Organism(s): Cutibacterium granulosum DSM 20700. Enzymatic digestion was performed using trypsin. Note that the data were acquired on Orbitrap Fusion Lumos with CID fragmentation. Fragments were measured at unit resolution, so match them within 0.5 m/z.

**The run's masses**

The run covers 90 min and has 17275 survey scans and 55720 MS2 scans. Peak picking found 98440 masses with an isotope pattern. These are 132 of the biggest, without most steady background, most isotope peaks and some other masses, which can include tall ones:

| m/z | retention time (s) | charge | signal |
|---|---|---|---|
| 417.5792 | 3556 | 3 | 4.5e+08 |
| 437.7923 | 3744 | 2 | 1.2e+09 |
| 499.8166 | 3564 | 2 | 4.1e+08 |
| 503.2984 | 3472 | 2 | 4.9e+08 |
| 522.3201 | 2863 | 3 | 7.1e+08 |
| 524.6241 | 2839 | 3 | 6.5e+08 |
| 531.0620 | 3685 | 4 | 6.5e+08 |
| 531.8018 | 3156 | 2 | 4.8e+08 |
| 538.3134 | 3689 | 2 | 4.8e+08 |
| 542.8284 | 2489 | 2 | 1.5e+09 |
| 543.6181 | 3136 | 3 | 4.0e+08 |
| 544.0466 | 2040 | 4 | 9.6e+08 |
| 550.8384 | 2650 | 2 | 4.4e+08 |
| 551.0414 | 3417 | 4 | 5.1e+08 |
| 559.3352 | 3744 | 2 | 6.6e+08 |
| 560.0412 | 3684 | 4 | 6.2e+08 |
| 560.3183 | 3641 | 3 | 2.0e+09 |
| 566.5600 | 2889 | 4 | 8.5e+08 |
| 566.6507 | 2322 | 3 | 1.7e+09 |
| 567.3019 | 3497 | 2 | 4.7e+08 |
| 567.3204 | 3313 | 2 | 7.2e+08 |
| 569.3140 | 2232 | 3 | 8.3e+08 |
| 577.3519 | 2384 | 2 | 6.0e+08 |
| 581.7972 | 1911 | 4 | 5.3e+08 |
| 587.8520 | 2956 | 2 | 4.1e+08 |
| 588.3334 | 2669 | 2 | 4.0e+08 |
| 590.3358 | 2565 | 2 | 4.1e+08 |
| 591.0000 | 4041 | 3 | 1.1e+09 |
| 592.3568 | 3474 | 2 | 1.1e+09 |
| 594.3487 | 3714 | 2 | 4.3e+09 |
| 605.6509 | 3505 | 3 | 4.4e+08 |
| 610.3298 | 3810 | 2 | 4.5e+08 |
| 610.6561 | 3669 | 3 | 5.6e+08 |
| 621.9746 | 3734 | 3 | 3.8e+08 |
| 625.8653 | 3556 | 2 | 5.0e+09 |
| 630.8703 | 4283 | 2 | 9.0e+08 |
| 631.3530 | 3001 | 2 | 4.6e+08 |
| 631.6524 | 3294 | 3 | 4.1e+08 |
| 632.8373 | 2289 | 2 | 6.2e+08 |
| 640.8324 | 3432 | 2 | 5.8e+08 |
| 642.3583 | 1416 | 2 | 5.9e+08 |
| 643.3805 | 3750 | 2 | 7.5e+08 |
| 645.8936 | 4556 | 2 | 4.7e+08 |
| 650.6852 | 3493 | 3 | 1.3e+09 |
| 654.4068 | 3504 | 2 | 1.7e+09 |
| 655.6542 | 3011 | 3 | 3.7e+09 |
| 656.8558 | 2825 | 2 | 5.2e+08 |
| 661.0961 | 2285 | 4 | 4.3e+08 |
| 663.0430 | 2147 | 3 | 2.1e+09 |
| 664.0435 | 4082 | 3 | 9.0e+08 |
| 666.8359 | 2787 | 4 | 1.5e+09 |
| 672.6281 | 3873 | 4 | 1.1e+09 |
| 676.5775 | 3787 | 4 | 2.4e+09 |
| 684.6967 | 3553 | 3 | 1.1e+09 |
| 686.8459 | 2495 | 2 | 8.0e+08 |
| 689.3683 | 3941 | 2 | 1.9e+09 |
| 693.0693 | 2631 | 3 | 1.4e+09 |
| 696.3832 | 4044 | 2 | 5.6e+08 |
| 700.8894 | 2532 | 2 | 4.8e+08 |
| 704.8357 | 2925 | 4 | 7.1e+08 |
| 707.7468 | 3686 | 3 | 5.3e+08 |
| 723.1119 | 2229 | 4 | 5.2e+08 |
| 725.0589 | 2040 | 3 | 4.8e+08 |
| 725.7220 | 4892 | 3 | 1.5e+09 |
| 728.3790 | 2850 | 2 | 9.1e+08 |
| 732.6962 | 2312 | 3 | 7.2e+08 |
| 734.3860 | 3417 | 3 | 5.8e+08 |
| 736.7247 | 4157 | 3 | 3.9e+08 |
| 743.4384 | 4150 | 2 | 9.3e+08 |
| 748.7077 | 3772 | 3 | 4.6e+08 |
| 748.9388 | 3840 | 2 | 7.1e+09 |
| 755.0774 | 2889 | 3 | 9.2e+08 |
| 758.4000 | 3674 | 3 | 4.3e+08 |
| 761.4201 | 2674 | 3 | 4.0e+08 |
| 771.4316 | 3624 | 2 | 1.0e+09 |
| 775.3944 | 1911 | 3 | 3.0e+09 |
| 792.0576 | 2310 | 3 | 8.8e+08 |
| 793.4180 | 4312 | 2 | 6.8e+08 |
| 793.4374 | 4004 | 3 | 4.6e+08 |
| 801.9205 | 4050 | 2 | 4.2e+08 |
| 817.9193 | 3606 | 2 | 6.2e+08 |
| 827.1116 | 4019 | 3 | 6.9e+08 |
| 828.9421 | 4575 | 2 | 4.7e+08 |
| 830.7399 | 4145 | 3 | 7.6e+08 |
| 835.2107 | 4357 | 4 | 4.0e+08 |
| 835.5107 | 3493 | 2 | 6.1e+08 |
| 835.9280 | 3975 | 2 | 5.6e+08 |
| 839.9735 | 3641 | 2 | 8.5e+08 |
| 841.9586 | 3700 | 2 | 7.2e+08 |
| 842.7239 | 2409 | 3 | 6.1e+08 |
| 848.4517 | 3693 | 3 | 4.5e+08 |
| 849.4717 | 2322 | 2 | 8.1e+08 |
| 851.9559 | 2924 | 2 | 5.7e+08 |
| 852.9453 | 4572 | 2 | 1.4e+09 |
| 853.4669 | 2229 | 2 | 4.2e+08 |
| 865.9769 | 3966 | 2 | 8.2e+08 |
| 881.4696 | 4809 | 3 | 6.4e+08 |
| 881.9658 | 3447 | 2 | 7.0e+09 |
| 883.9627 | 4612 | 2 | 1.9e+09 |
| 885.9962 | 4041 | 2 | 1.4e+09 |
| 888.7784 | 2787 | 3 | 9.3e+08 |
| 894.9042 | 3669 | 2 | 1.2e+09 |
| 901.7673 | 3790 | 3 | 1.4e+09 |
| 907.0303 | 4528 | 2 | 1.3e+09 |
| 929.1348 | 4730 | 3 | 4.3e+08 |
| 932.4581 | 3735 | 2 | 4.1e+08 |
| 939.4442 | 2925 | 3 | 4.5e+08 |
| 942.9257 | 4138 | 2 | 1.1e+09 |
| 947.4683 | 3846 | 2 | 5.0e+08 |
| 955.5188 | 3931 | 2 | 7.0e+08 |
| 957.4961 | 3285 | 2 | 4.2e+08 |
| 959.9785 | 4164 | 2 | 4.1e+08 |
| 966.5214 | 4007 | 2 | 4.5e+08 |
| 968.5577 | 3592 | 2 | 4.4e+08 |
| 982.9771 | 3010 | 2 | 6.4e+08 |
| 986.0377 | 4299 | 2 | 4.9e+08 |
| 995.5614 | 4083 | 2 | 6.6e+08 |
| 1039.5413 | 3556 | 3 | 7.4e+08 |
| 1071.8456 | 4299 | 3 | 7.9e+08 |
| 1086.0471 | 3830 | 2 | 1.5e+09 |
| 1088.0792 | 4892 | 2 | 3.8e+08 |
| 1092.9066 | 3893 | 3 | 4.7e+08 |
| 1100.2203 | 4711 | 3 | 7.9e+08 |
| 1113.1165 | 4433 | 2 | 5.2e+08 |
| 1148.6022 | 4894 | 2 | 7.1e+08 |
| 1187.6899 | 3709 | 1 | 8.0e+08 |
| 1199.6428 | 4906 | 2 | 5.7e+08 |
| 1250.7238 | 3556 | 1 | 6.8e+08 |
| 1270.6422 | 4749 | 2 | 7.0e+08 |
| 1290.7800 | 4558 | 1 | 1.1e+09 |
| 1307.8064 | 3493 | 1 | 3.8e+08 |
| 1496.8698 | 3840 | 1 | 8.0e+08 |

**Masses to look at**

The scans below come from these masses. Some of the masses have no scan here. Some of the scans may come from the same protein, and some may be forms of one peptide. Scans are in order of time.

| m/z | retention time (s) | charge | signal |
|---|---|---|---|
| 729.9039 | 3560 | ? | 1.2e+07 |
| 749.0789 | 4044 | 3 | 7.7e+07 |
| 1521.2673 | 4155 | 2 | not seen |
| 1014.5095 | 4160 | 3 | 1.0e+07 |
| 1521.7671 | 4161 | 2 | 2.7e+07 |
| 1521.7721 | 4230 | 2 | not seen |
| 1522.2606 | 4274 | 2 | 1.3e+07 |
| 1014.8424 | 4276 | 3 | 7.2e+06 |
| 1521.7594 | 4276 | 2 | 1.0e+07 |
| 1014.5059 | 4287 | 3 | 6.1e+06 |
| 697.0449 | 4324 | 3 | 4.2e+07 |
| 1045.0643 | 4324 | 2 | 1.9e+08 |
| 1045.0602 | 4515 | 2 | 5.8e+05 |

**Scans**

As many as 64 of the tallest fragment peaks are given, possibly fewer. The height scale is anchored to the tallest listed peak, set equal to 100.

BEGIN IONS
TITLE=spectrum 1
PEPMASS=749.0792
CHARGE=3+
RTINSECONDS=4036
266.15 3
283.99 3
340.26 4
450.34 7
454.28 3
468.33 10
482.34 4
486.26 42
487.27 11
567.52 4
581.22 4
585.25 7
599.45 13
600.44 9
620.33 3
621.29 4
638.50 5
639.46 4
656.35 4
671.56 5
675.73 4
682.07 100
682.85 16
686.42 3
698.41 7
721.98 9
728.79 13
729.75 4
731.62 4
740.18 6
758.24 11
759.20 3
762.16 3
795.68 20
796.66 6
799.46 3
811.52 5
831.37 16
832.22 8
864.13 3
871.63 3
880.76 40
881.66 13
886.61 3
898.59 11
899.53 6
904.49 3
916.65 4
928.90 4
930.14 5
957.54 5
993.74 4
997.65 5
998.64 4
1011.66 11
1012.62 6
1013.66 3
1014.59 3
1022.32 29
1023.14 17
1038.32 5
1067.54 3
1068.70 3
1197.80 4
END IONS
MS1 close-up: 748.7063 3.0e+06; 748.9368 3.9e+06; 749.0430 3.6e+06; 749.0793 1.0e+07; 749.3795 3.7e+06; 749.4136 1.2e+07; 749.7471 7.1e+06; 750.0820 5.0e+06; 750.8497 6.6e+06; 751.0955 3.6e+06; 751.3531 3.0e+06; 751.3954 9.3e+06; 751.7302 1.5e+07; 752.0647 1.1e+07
Fragment assignments: 758.24 is y7, 671.56 is y13^2, 721.98 is y14^2 +T, 795.68 is y15^2 +F, 831.37 is y16^2 +A, 880.76 is y17^2 +V, 930.14 is y18^2 +V, 1022.32 is y20^2 +PS, 682.07 is y20^3, 486.26 is b5, 656.35 is b7 +VA, 904.49 is b9 +FT, 468.33 is b5-H2O, 487.27 is b5 13C, 759.20 is y7 13C
Proposed peptide: TTPSVVAFTNAGEVLVGEVAKR (0.90)

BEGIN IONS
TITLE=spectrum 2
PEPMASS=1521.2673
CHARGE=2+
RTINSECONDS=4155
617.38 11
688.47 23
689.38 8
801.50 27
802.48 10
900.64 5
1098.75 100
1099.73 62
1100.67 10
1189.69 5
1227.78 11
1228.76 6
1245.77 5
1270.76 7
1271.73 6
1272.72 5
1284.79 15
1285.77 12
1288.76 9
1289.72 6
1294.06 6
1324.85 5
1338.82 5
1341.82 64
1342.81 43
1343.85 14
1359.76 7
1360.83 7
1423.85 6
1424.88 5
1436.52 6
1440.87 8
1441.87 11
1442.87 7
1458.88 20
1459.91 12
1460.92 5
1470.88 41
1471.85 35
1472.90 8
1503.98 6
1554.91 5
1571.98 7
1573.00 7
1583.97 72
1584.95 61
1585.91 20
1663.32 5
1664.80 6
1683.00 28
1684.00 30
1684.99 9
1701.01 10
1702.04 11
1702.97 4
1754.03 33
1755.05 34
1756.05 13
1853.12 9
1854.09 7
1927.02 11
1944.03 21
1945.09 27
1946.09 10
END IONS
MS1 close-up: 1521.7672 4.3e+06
Fragment assignments: 617.38 is y6, 688.47 is y7 +A, 801.50 is y8 +I, 900.64 is y9 +V, 1098.75 is y11 +PT, 1227.78 is y12 +E, 1284.79 is y13 +G, 1341.82 is y14 +G, 1470.88 is y15 +E, 1583.97 is y16 +L, 1683.00 is y17 +V, 1754.03 is y18 +A, 1853.12 is y19 +V, 1294.06 is y26^2, 1436.52 is y29^2 +GID, 1189.69 is b12, 1288.76 is b13 +V, 1359.76 is b14 +A, 1458.88 is b15 +V, 1571.98 is b16 +L, 1701.01 is b17 +E, 1944.03 is b20 +GGE, 1324.85 is y14-NH3, 1270.76 is b13-H2O, 1440.87 is b15-H2O, 1441.87 is b15-NH3, 1554.91 is b16-NH3, 1927.02 is b20-NH3, 689.38 is y7 13C, 802.48 is y8 13C, 1099.73 is y11 13C, 1228.76 is y12 13C, 1285.77 is y13 13C, 1289.72 is b13 13C, 1342.81 is y14 13C, 1360.83 is b14 13C, 1442.87 is b15-NH3 13C, 1459.91 is b15 13C, 1471.85 is y15 13C, 1573.00 is b16 13C, 1584.95 is y16 13C, 1702.04 is b17 13C, 1755.05 is y18 13C, 1854.09 is y19 13C, 1945.09 is b20 13C
Proposed peptide: AVGIDLGTTNSC(cam)VAVLEGGEPTVIANAEGAR (0.99)

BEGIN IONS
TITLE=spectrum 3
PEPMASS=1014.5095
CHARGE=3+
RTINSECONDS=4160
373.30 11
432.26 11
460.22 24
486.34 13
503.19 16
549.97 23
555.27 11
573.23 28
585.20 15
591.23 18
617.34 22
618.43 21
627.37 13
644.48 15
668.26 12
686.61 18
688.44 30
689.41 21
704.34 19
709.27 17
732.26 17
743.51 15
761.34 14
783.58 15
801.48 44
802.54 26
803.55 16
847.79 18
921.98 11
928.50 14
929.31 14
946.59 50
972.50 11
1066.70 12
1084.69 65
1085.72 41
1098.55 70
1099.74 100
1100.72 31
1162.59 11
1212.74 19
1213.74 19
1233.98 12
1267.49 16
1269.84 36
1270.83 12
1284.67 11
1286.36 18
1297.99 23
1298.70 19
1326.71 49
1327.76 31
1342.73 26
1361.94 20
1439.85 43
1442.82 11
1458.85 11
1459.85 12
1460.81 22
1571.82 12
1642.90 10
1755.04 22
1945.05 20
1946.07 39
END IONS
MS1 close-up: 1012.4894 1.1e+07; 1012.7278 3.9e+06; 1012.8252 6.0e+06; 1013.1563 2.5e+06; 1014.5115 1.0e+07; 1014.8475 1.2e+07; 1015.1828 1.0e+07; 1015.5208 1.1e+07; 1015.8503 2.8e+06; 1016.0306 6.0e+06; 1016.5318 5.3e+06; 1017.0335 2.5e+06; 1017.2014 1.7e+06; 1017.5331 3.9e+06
Same neutral mass as scan 2, at another charge and at about the same time. The peaks in common include that scan's b15, b16, y6, y7, y8, y11 and y13.
Fragment assignments: 432.26 is y4, 503.19 is y5 +A, 617.34 is y6 +N, 688.44 is y7 +A, 801.48 is y8 +I, 1098.55 is y11 +PTV, 549.97 is y11^2, 1284.67 is y13 +GE, 1458.85 is b15, 1571.82 is b16 +L, 972.50 is b20^2, 1269.84 is b26^2, 486.34 is y5-NH3, 783.58 is y16-H2O^2 or y8-H2O, 802.54 is y8 13C, 1459.85 is b15 13C
Proposed peptide: AVGIDLGTTNSC(cam)VAVLEGGEPTVIANAEGAR (0.90)

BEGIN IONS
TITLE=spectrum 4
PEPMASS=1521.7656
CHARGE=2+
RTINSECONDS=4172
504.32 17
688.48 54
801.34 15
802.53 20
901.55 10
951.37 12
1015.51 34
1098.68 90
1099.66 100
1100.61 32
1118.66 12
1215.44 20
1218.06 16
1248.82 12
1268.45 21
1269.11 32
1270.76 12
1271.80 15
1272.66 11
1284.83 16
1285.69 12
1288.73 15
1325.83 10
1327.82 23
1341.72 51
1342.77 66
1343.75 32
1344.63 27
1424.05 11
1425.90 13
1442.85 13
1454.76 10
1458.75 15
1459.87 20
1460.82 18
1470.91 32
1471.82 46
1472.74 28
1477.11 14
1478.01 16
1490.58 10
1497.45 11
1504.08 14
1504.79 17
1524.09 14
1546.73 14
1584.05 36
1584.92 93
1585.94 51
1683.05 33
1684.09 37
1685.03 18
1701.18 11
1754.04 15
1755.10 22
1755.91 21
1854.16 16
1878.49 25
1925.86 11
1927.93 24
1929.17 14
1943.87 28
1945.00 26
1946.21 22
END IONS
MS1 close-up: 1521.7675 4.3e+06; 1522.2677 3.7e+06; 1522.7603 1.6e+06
Fragment assignments: 802.53 is y8, 901.55 is y9 +V, 1099.66 is y11 +PT, 1342.77 is y14 +GGE, 1471.82 is y15 +E, 1584.92 is y16 +L, 1684.09 is y17 +V, 1755.10 is y18 +A, 1854.16 is y19 +V, 1288.73 is b13, 1458.75 is b15 +AV, 1325.83 is y14-NH3, 1454.76 is y15-NH3, 1270.76 is b13-H2O, 1271.80 is b13-NH3, 1341.72 is b14-H2O, 1100.61 is y11 13C, 1272.66 is b13-NH3 13C, 1343.75 is y14 13C, 1472.74 is y15 13C, 1585.94 is y16 13C, 1685.03 is y17 13C, 1755.91 is y18 13C
Proposed peptide: AVGIDLGTTNSC(cam)VAVLEGGEPTVIAN(deam)AEGAR (0.40)

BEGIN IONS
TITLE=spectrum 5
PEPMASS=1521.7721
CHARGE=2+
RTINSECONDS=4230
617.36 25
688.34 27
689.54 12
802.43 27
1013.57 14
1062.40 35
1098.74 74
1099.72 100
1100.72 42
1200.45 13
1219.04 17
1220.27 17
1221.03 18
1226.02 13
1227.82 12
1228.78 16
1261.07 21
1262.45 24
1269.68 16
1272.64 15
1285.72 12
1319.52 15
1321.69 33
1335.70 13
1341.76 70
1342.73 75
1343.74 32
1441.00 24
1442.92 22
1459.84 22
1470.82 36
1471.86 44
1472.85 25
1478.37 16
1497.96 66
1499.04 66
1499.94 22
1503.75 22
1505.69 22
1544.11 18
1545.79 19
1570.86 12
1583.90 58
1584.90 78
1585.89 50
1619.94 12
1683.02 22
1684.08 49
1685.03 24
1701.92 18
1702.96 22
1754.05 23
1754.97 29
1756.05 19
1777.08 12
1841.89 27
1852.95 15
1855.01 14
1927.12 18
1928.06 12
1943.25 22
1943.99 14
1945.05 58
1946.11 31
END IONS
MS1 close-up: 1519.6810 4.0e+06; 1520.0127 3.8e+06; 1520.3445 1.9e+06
Compared with scan 2, the neutral mass is about 1.01 Da heavier. The peaks in common include that scan's y11, y12, y14, y15, y16, y17, y18 and y19.
Fragment assignments: 617.36 is y6, 688.34 is y7 +A, 1098.74 is y11, 1227.82 is y12 +E, 1341.76 is y14 +GG, 1470.82 is y15 +E, 1583.90 is y16 +L, 1683.02 is y17 +V, 1754.05 is y18 +A, 1852.95 is y19 +V, 1459.84 is b15, 1701.92 is b17 +LE, 1945.05 is b20 +GGE, 1228.78 is y25-H2O^2, 1013.57 is b11-NH3, 1272.64 is b13-NH3, 1342.73 is b14-H2O, 1343.74 is b14-H2O 13C, 1702.96 is b17 13C, 1754.97 is y18 13C, 1946.11 is b20 13C
Proposed peptide: AVGIDLGTTN(deam)SC(cam)VAVLEGGEPTVIANAEGAR (0.90)

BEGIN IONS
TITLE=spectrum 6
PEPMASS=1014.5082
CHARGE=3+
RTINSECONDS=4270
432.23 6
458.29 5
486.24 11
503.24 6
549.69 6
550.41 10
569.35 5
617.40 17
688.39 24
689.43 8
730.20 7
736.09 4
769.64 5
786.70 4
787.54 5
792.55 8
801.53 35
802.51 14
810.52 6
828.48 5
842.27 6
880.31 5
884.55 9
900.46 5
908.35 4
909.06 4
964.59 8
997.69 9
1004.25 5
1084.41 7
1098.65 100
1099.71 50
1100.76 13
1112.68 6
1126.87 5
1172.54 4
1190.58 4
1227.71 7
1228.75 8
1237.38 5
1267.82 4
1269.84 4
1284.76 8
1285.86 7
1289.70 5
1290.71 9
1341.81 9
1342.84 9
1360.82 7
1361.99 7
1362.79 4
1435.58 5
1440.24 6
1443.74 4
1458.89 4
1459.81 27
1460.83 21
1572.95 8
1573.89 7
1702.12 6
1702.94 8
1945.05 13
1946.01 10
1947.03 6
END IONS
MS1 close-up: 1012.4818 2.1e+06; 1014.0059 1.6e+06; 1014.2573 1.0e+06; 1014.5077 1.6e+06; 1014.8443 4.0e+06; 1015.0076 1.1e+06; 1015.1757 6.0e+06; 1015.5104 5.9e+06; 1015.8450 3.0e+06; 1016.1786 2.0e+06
Same precursor as scan 3, but 2 min later. Shared peaks include that scan's b15, y4, y5, y6, y7, y8, y11 and y13.
Fragment assignments: 432.23 is y4, 503.24 is y5 +A, 617.40 is y6 +N, 688.39 is y7 +A, 801.53 is y8 +I, 900.46 is y9 +V, 1098.65 is y11 +PT, 1227.71 is y12 +E, 1284.76 is y13 +G, 1341.81 is y14 +G, 736.09 is y15^2 +E, 792.55 is y16^2 +L, 1237.38 is y25^2, 569.35 is b6, 828.48 is b9 +GTT, 1458.89 is b15, 730.20 is b15^2, 786.70 is b16^2 +L, 486.24 is y5-NH3, 1267.82 is y13-NH3, 810.52 is b9-H2O, 1172.54 is b12-NH3, 689.43 is y7 13C, 802.51 is y8 13C, 1099.71 is y11 13C, 1285.86 is y13 13C, 1342.84 is y14 13C
Proposed peptide: AVGIDLGTTNSC(cam)VAVLEGGEPTVIANAEGAR (0.90)

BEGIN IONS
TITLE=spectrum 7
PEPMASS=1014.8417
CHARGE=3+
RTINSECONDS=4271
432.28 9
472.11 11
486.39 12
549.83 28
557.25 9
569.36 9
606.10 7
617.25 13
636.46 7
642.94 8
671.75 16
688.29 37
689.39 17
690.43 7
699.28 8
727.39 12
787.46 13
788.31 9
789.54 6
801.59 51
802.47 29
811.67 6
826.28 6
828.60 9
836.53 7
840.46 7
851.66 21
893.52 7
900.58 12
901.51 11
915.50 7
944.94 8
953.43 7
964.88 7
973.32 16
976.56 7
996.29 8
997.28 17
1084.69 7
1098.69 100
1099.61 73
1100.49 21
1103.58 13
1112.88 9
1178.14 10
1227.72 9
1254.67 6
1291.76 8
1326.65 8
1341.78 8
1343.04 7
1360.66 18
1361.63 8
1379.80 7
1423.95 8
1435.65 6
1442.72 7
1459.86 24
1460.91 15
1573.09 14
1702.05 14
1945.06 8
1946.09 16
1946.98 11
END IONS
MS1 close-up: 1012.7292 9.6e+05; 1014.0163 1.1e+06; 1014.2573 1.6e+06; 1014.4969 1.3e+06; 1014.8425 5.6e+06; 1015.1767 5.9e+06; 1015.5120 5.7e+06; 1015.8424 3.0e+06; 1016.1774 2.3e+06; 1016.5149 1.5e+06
The same neutral mass as scan 5, in a different charge state. The peaks in common include that scan's b15, b17, b20, y6, y7, y11, y12 and y14.
Fragment assignments: 432.28 is y4, 617.25 is y6 +NA, 688.29 is y7 +A, 801.59 is y8 +I, 900.58 is y9 +V, 1098.69 is y11 +PT, 549.83 is y11^2, 1227.72 is y12 +E, 642.94 is y13^2 +G, 1341.78 is y14 +G, 671.75 is y14^2, 569.36 is b6, 727.39 is b8 +GT, 828.60 is b9 +T, 1360.66 is b14, 1459.86 is b15 +V, 1573.09 is b16 +L, 1702.05 is b17 +E, 851.66 is b17^2, 1945.06 is b20 +GGE, 973.32 is b20^2, 1178.14 is b24^2, 486.39 is y5-NH3, 1442.72 is b15-NH3, 1112.88 is b23-H2O^2, 915.50 is a10, 689.39 is y7 13C, 802.47 is y8 13C, 1099.61 is y11 13C, 1361.63 is b14 13C, 1460.91 is b15 13C
Proposed peptide: AVGIDLGTTN(deam)SC(cam)VAVLEGGEPTVIANAEGAR (0.90)

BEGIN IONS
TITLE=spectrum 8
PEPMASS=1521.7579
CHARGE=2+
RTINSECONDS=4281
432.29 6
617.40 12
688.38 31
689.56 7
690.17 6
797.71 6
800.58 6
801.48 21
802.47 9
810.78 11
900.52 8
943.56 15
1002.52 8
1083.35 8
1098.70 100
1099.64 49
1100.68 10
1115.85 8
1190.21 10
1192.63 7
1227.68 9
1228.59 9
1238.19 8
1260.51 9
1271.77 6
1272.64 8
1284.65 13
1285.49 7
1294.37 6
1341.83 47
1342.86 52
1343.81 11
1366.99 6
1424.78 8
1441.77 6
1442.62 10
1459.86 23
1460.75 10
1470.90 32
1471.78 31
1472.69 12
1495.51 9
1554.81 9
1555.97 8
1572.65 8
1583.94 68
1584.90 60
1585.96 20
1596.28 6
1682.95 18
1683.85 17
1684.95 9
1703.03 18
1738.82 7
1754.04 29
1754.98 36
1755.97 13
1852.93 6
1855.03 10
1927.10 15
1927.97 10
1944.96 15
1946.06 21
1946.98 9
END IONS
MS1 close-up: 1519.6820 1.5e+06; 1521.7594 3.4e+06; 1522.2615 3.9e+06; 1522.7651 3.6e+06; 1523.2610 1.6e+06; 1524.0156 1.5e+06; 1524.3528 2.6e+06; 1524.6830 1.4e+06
The same neutral mass as scan 7, in a different charge state and at about the same time. The peaks in common include that scan's y4, y6, y7, y8, y9, y11, y12 and y14.
Fragment assignments: 432.29 is y4, 617.40 is y6 +NA, 688.38 is y7 +A, 801.48 is y8 +I, 900.52 is y9 +V, 1098.70 is y11 +PT, 1227.68 is y12 +E, 1284.65 is y13 +G, 1341.83 is y14 +G, 1470.90 is y15 +E, 1583.94 is y16 +L, 1682.95 is y17 +V, 1754.04 is y18 +A, 1852.93 is y19 +V, 1294.37 is y26^2, 943.56 is b10, 1459.86 is b15, 1944.96 is b20, 1271.77 is b13-H2O, 1272.64 is b13-NH3, 1441.77 is b15-H2O, 1554.81 is b16-H2O, 1927.10 is b20-H2O, 800.58 is a9, 1002.52 is a11, 1342.86 is y27-H2O^2 or b14-H2O, 689.56 is y7 13C, 802.47 is y8 13C, 1099.64 is y11 13C, 1228.59 is y12 13C, 1285.49 is y13 13C, 1460.75 is b15 13C, 1471.78 is y15 13C, 1584.90 is y16 13C, 1683.85 is y17 13C, 1754.98 is y18 13C, 1946.06 is b20 13C
Proposed peptide: AVGIDLGTTN(deam)SC(cam)VAVLEGGEPTVIANAEGAR (0.95)

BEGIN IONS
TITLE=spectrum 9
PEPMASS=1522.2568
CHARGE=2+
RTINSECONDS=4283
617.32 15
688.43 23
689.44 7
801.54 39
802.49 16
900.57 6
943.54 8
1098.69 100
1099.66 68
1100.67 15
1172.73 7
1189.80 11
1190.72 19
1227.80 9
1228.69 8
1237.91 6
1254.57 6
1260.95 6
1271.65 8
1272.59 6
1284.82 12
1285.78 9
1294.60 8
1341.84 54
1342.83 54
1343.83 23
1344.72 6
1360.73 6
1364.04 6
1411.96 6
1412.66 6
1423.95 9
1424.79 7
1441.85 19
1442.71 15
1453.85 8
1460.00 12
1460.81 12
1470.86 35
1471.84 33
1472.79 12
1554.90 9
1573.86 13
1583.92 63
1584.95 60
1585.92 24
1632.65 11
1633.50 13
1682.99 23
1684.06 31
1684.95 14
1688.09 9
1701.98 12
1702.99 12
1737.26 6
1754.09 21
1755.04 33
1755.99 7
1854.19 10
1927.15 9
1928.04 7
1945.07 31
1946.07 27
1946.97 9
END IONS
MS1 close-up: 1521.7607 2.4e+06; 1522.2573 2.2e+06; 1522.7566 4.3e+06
Fragment assignments: 617.32 is y6, 688.43 is y7 +A, 801.54 is y8 +I, 900.57 is y9 +V, 1098.69 is y11 +PT, 1227.80 is y12 +E, 1284.82 is y13 +G, 1341.84 is y14 +G, 1470.86 is y15 +E, 1583.92 is y16 +L, 1682.99 is y17 +V, 1754.09 is y18 +A, 1237.91 is y25^2, 943.54 is b10, 1190.72 is b12 +SC(cam), 1360.73 is b14 +VA, 1701.98 is b17 +VLE, 1945.07 is b20 +GGE, 1453.85 is y15-NH3, 1172.73 is b12-H2O, 1271.65 is b13-H2O, 1441.85 is b15-H2O, 1554.90 is b16-H2O, 1342.83 is b14-H2O or y27-H2O^2, 689.44 is y7 13C, 802.49 is y8 13C, 1099.66 is y11 13C, 1228.69 is y12 13C, 1285.78 is y13 13C, 1442.71 is b15-H2O 13C, 1471.84 is y15 13C, 1584.95 is y16 13C, 1702.99 is b17 13C, 1946.07 is b20 13C
Proposed peptide: AVGIDLGTTN(deam)SC(cam)VAVLEGGEPTVIANAEGAR as its M+1 isotope (0.90)

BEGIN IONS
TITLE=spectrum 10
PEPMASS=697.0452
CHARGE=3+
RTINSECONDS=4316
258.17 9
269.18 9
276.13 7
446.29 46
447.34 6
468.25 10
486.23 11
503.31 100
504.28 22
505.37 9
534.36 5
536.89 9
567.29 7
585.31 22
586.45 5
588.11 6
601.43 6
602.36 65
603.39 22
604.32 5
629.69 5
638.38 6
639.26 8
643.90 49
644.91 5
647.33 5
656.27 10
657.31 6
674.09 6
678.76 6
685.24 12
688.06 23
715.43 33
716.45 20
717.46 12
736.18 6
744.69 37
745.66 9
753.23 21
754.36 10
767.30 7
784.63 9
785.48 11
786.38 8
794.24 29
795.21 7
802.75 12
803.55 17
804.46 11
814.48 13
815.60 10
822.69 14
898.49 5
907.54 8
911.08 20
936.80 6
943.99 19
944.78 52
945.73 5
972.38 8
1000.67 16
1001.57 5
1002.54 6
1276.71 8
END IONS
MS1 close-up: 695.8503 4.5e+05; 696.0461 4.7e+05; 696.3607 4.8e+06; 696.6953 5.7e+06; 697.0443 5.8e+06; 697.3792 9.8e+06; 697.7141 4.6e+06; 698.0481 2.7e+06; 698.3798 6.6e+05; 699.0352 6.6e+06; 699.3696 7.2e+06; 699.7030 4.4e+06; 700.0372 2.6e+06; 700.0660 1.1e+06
Compared with scan 1, this peptide measures about 156.10 Da lighter. Shared peaks include that scan's b5 and b7. Moved by the same mass, divided by the ion's charge: scan 1's y7 to 602.36 (y6 here), y14^2 to 643.90 (y13^2 here), y16^2 to 753.23 (y15^2 here), y17^2 to 802.75 (y16^2 here), y20^2 to 943.99 (y19^2 here).
Fragment assignments: 446.29 is y4, 503.31 is y5 +G, 602.36 is y6 +V, 715.43 is y7 +L, 814.48 is y8 +V, 1000.67 is y10 +GE, 643.90 is y13^2 +TNA, 753.23 is y15^2 +AF, 802.75 is y16^2 +V, 943.99 is y19^2 +PSV, 486.23 is b5, 585.31 is b6 +V, 656.27 is b7 +A, 803.55 is b8 +F, 688.06 is b14^2, 744.69 is b15^2 +L, 794.24 is b16^2 +V, 822.69 is b17^2 +G, 972.38 is b20^2 +EVA, 468.25 is b5-H2O, 567.29 is b6-H2O, 447.34 is y4 13C, 504.28 is y5 13C, 586.45 is b6 13C, 603.39 is y6 13C, 716.45 is y7 13C, 804.46 is b8 13C, 1001.57 is y10 13C
Proposed peptide: TTPSVVAFTNAGEVLVGEVAK (0.99)

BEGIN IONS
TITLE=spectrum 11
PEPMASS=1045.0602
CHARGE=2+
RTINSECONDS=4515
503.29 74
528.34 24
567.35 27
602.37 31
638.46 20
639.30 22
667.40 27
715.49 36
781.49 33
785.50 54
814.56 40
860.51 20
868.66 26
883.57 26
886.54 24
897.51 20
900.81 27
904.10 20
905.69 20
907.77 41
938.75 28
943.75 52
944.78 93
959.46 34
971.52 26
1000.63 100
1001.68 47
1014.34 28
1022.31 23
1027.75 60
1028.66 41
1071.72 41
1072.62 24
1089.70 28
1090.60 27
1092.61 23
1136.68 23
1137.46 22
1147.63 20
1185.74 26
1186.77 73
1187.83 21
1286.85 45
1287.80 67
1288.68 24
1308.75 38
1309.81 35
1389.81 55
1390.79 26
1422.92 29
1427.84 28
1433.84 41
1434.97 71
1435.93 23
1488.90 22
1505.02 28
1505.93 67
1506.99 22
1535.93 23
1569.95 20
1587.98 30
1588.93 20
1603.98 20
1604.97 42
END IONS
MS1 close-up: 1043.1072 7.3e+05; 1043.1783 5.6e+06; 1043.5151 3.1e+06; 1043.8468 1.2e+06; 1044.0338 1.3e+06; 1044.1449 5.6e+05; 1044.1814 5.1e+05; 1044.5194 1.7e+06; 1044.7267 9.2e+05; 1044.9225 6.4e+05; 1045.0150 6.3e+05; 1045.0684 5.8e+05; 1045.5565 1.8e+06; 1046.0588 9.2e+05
Same neutral mass as scan 10, at another charge, but 3 min later. Shared peaks include that scan's y5, y6, y7, y8 and y10.
Fragment assignments: 503.29 is y5, 602.37 is y6 +V, 715.49 is y7 +L, 814.56 is y8 +V, 943.75 is y9 +E, 1000.63 is y10 +G, 1071.72 is y11 +A, 1185.74 is y12 +N, 1286.85 is y13 +T, 1433.84 is y14 +F, 1603.98 is y16 +VA, 1089.70 is b11, 567.35 is b6-H2O, 638.46 is b7-H2O, 785.50 is b8-H2O, 886.54 is b9-H2O, 1569.95 is b16-NH3, 1001.68 is y10 13C
Proposed peptide: TTPSVVAFTNAGEVLVGEVAK (0.99)

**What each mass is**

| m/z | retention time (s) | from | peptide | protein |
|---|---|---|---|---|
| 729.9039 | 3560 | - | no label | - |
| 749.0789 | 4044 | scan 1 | TTPSVVAFTNAGEVLVGEVAKR | dnaK |
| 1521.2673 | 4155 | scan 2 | AVGIDLGTTNSC(cam)VAVLEGGEPTVIANAEGAR | dnaK |
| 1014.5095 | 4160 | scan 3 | AVGIDLGTTNSC(cam)VAVLEGGEPTVIANAEGAR | dnaK |
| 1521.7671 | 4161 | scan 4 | AVGIDLGTTNSC(cam)VAVLEGGEPTVIAN(deam)AEGAR (only a guess) | dnaK, if the peptide is right |
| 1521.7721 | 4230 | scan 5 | AVGIDLGTTN(deam)SC(cam)VAVLEGGEPTVIANAEGAR | dnaK |
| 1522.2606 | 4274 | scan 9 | AVGIDLGTTN(deam)SC(cam)VAVLEGGEPTVIANAEGAR as its M+1 isotope | dnaK |
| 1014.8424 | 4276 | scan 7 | AVGIDLGTTN(deam)SC(cam)VAVLEGGEPTVIANAEGAR | dnaK |
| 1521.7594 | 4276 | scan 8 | AVGIDLGTTN(deam)SC(cam)VAVLEGGEPTVIANAEGAR | dnaK |
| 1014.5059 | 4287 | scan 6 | AVGIDLGTTNSC(cam)VAVLEGGEPTVIANAEGAR | dnaK |
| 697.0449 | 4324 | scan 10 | TTPSVVAFTNAGEVLVGEVAK | dnaK |
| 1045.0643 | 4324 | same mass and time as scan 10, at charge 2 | TTPSVVAFTNAGEVLVGEVAK | dnaK |
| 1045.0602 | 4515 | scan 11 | TTPSVVAFTNAGEVLVGEVAK | dnaK |

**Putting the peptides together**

- Scans 1, 2, 3, 5, 6, 7, 8, 9, 10 and 11: 3 peptides of Chaperone protein DnaK (dnaK, U1FCX6). These scans cover residues 4-56 of its 615 residues. Scan 4 may belong here too.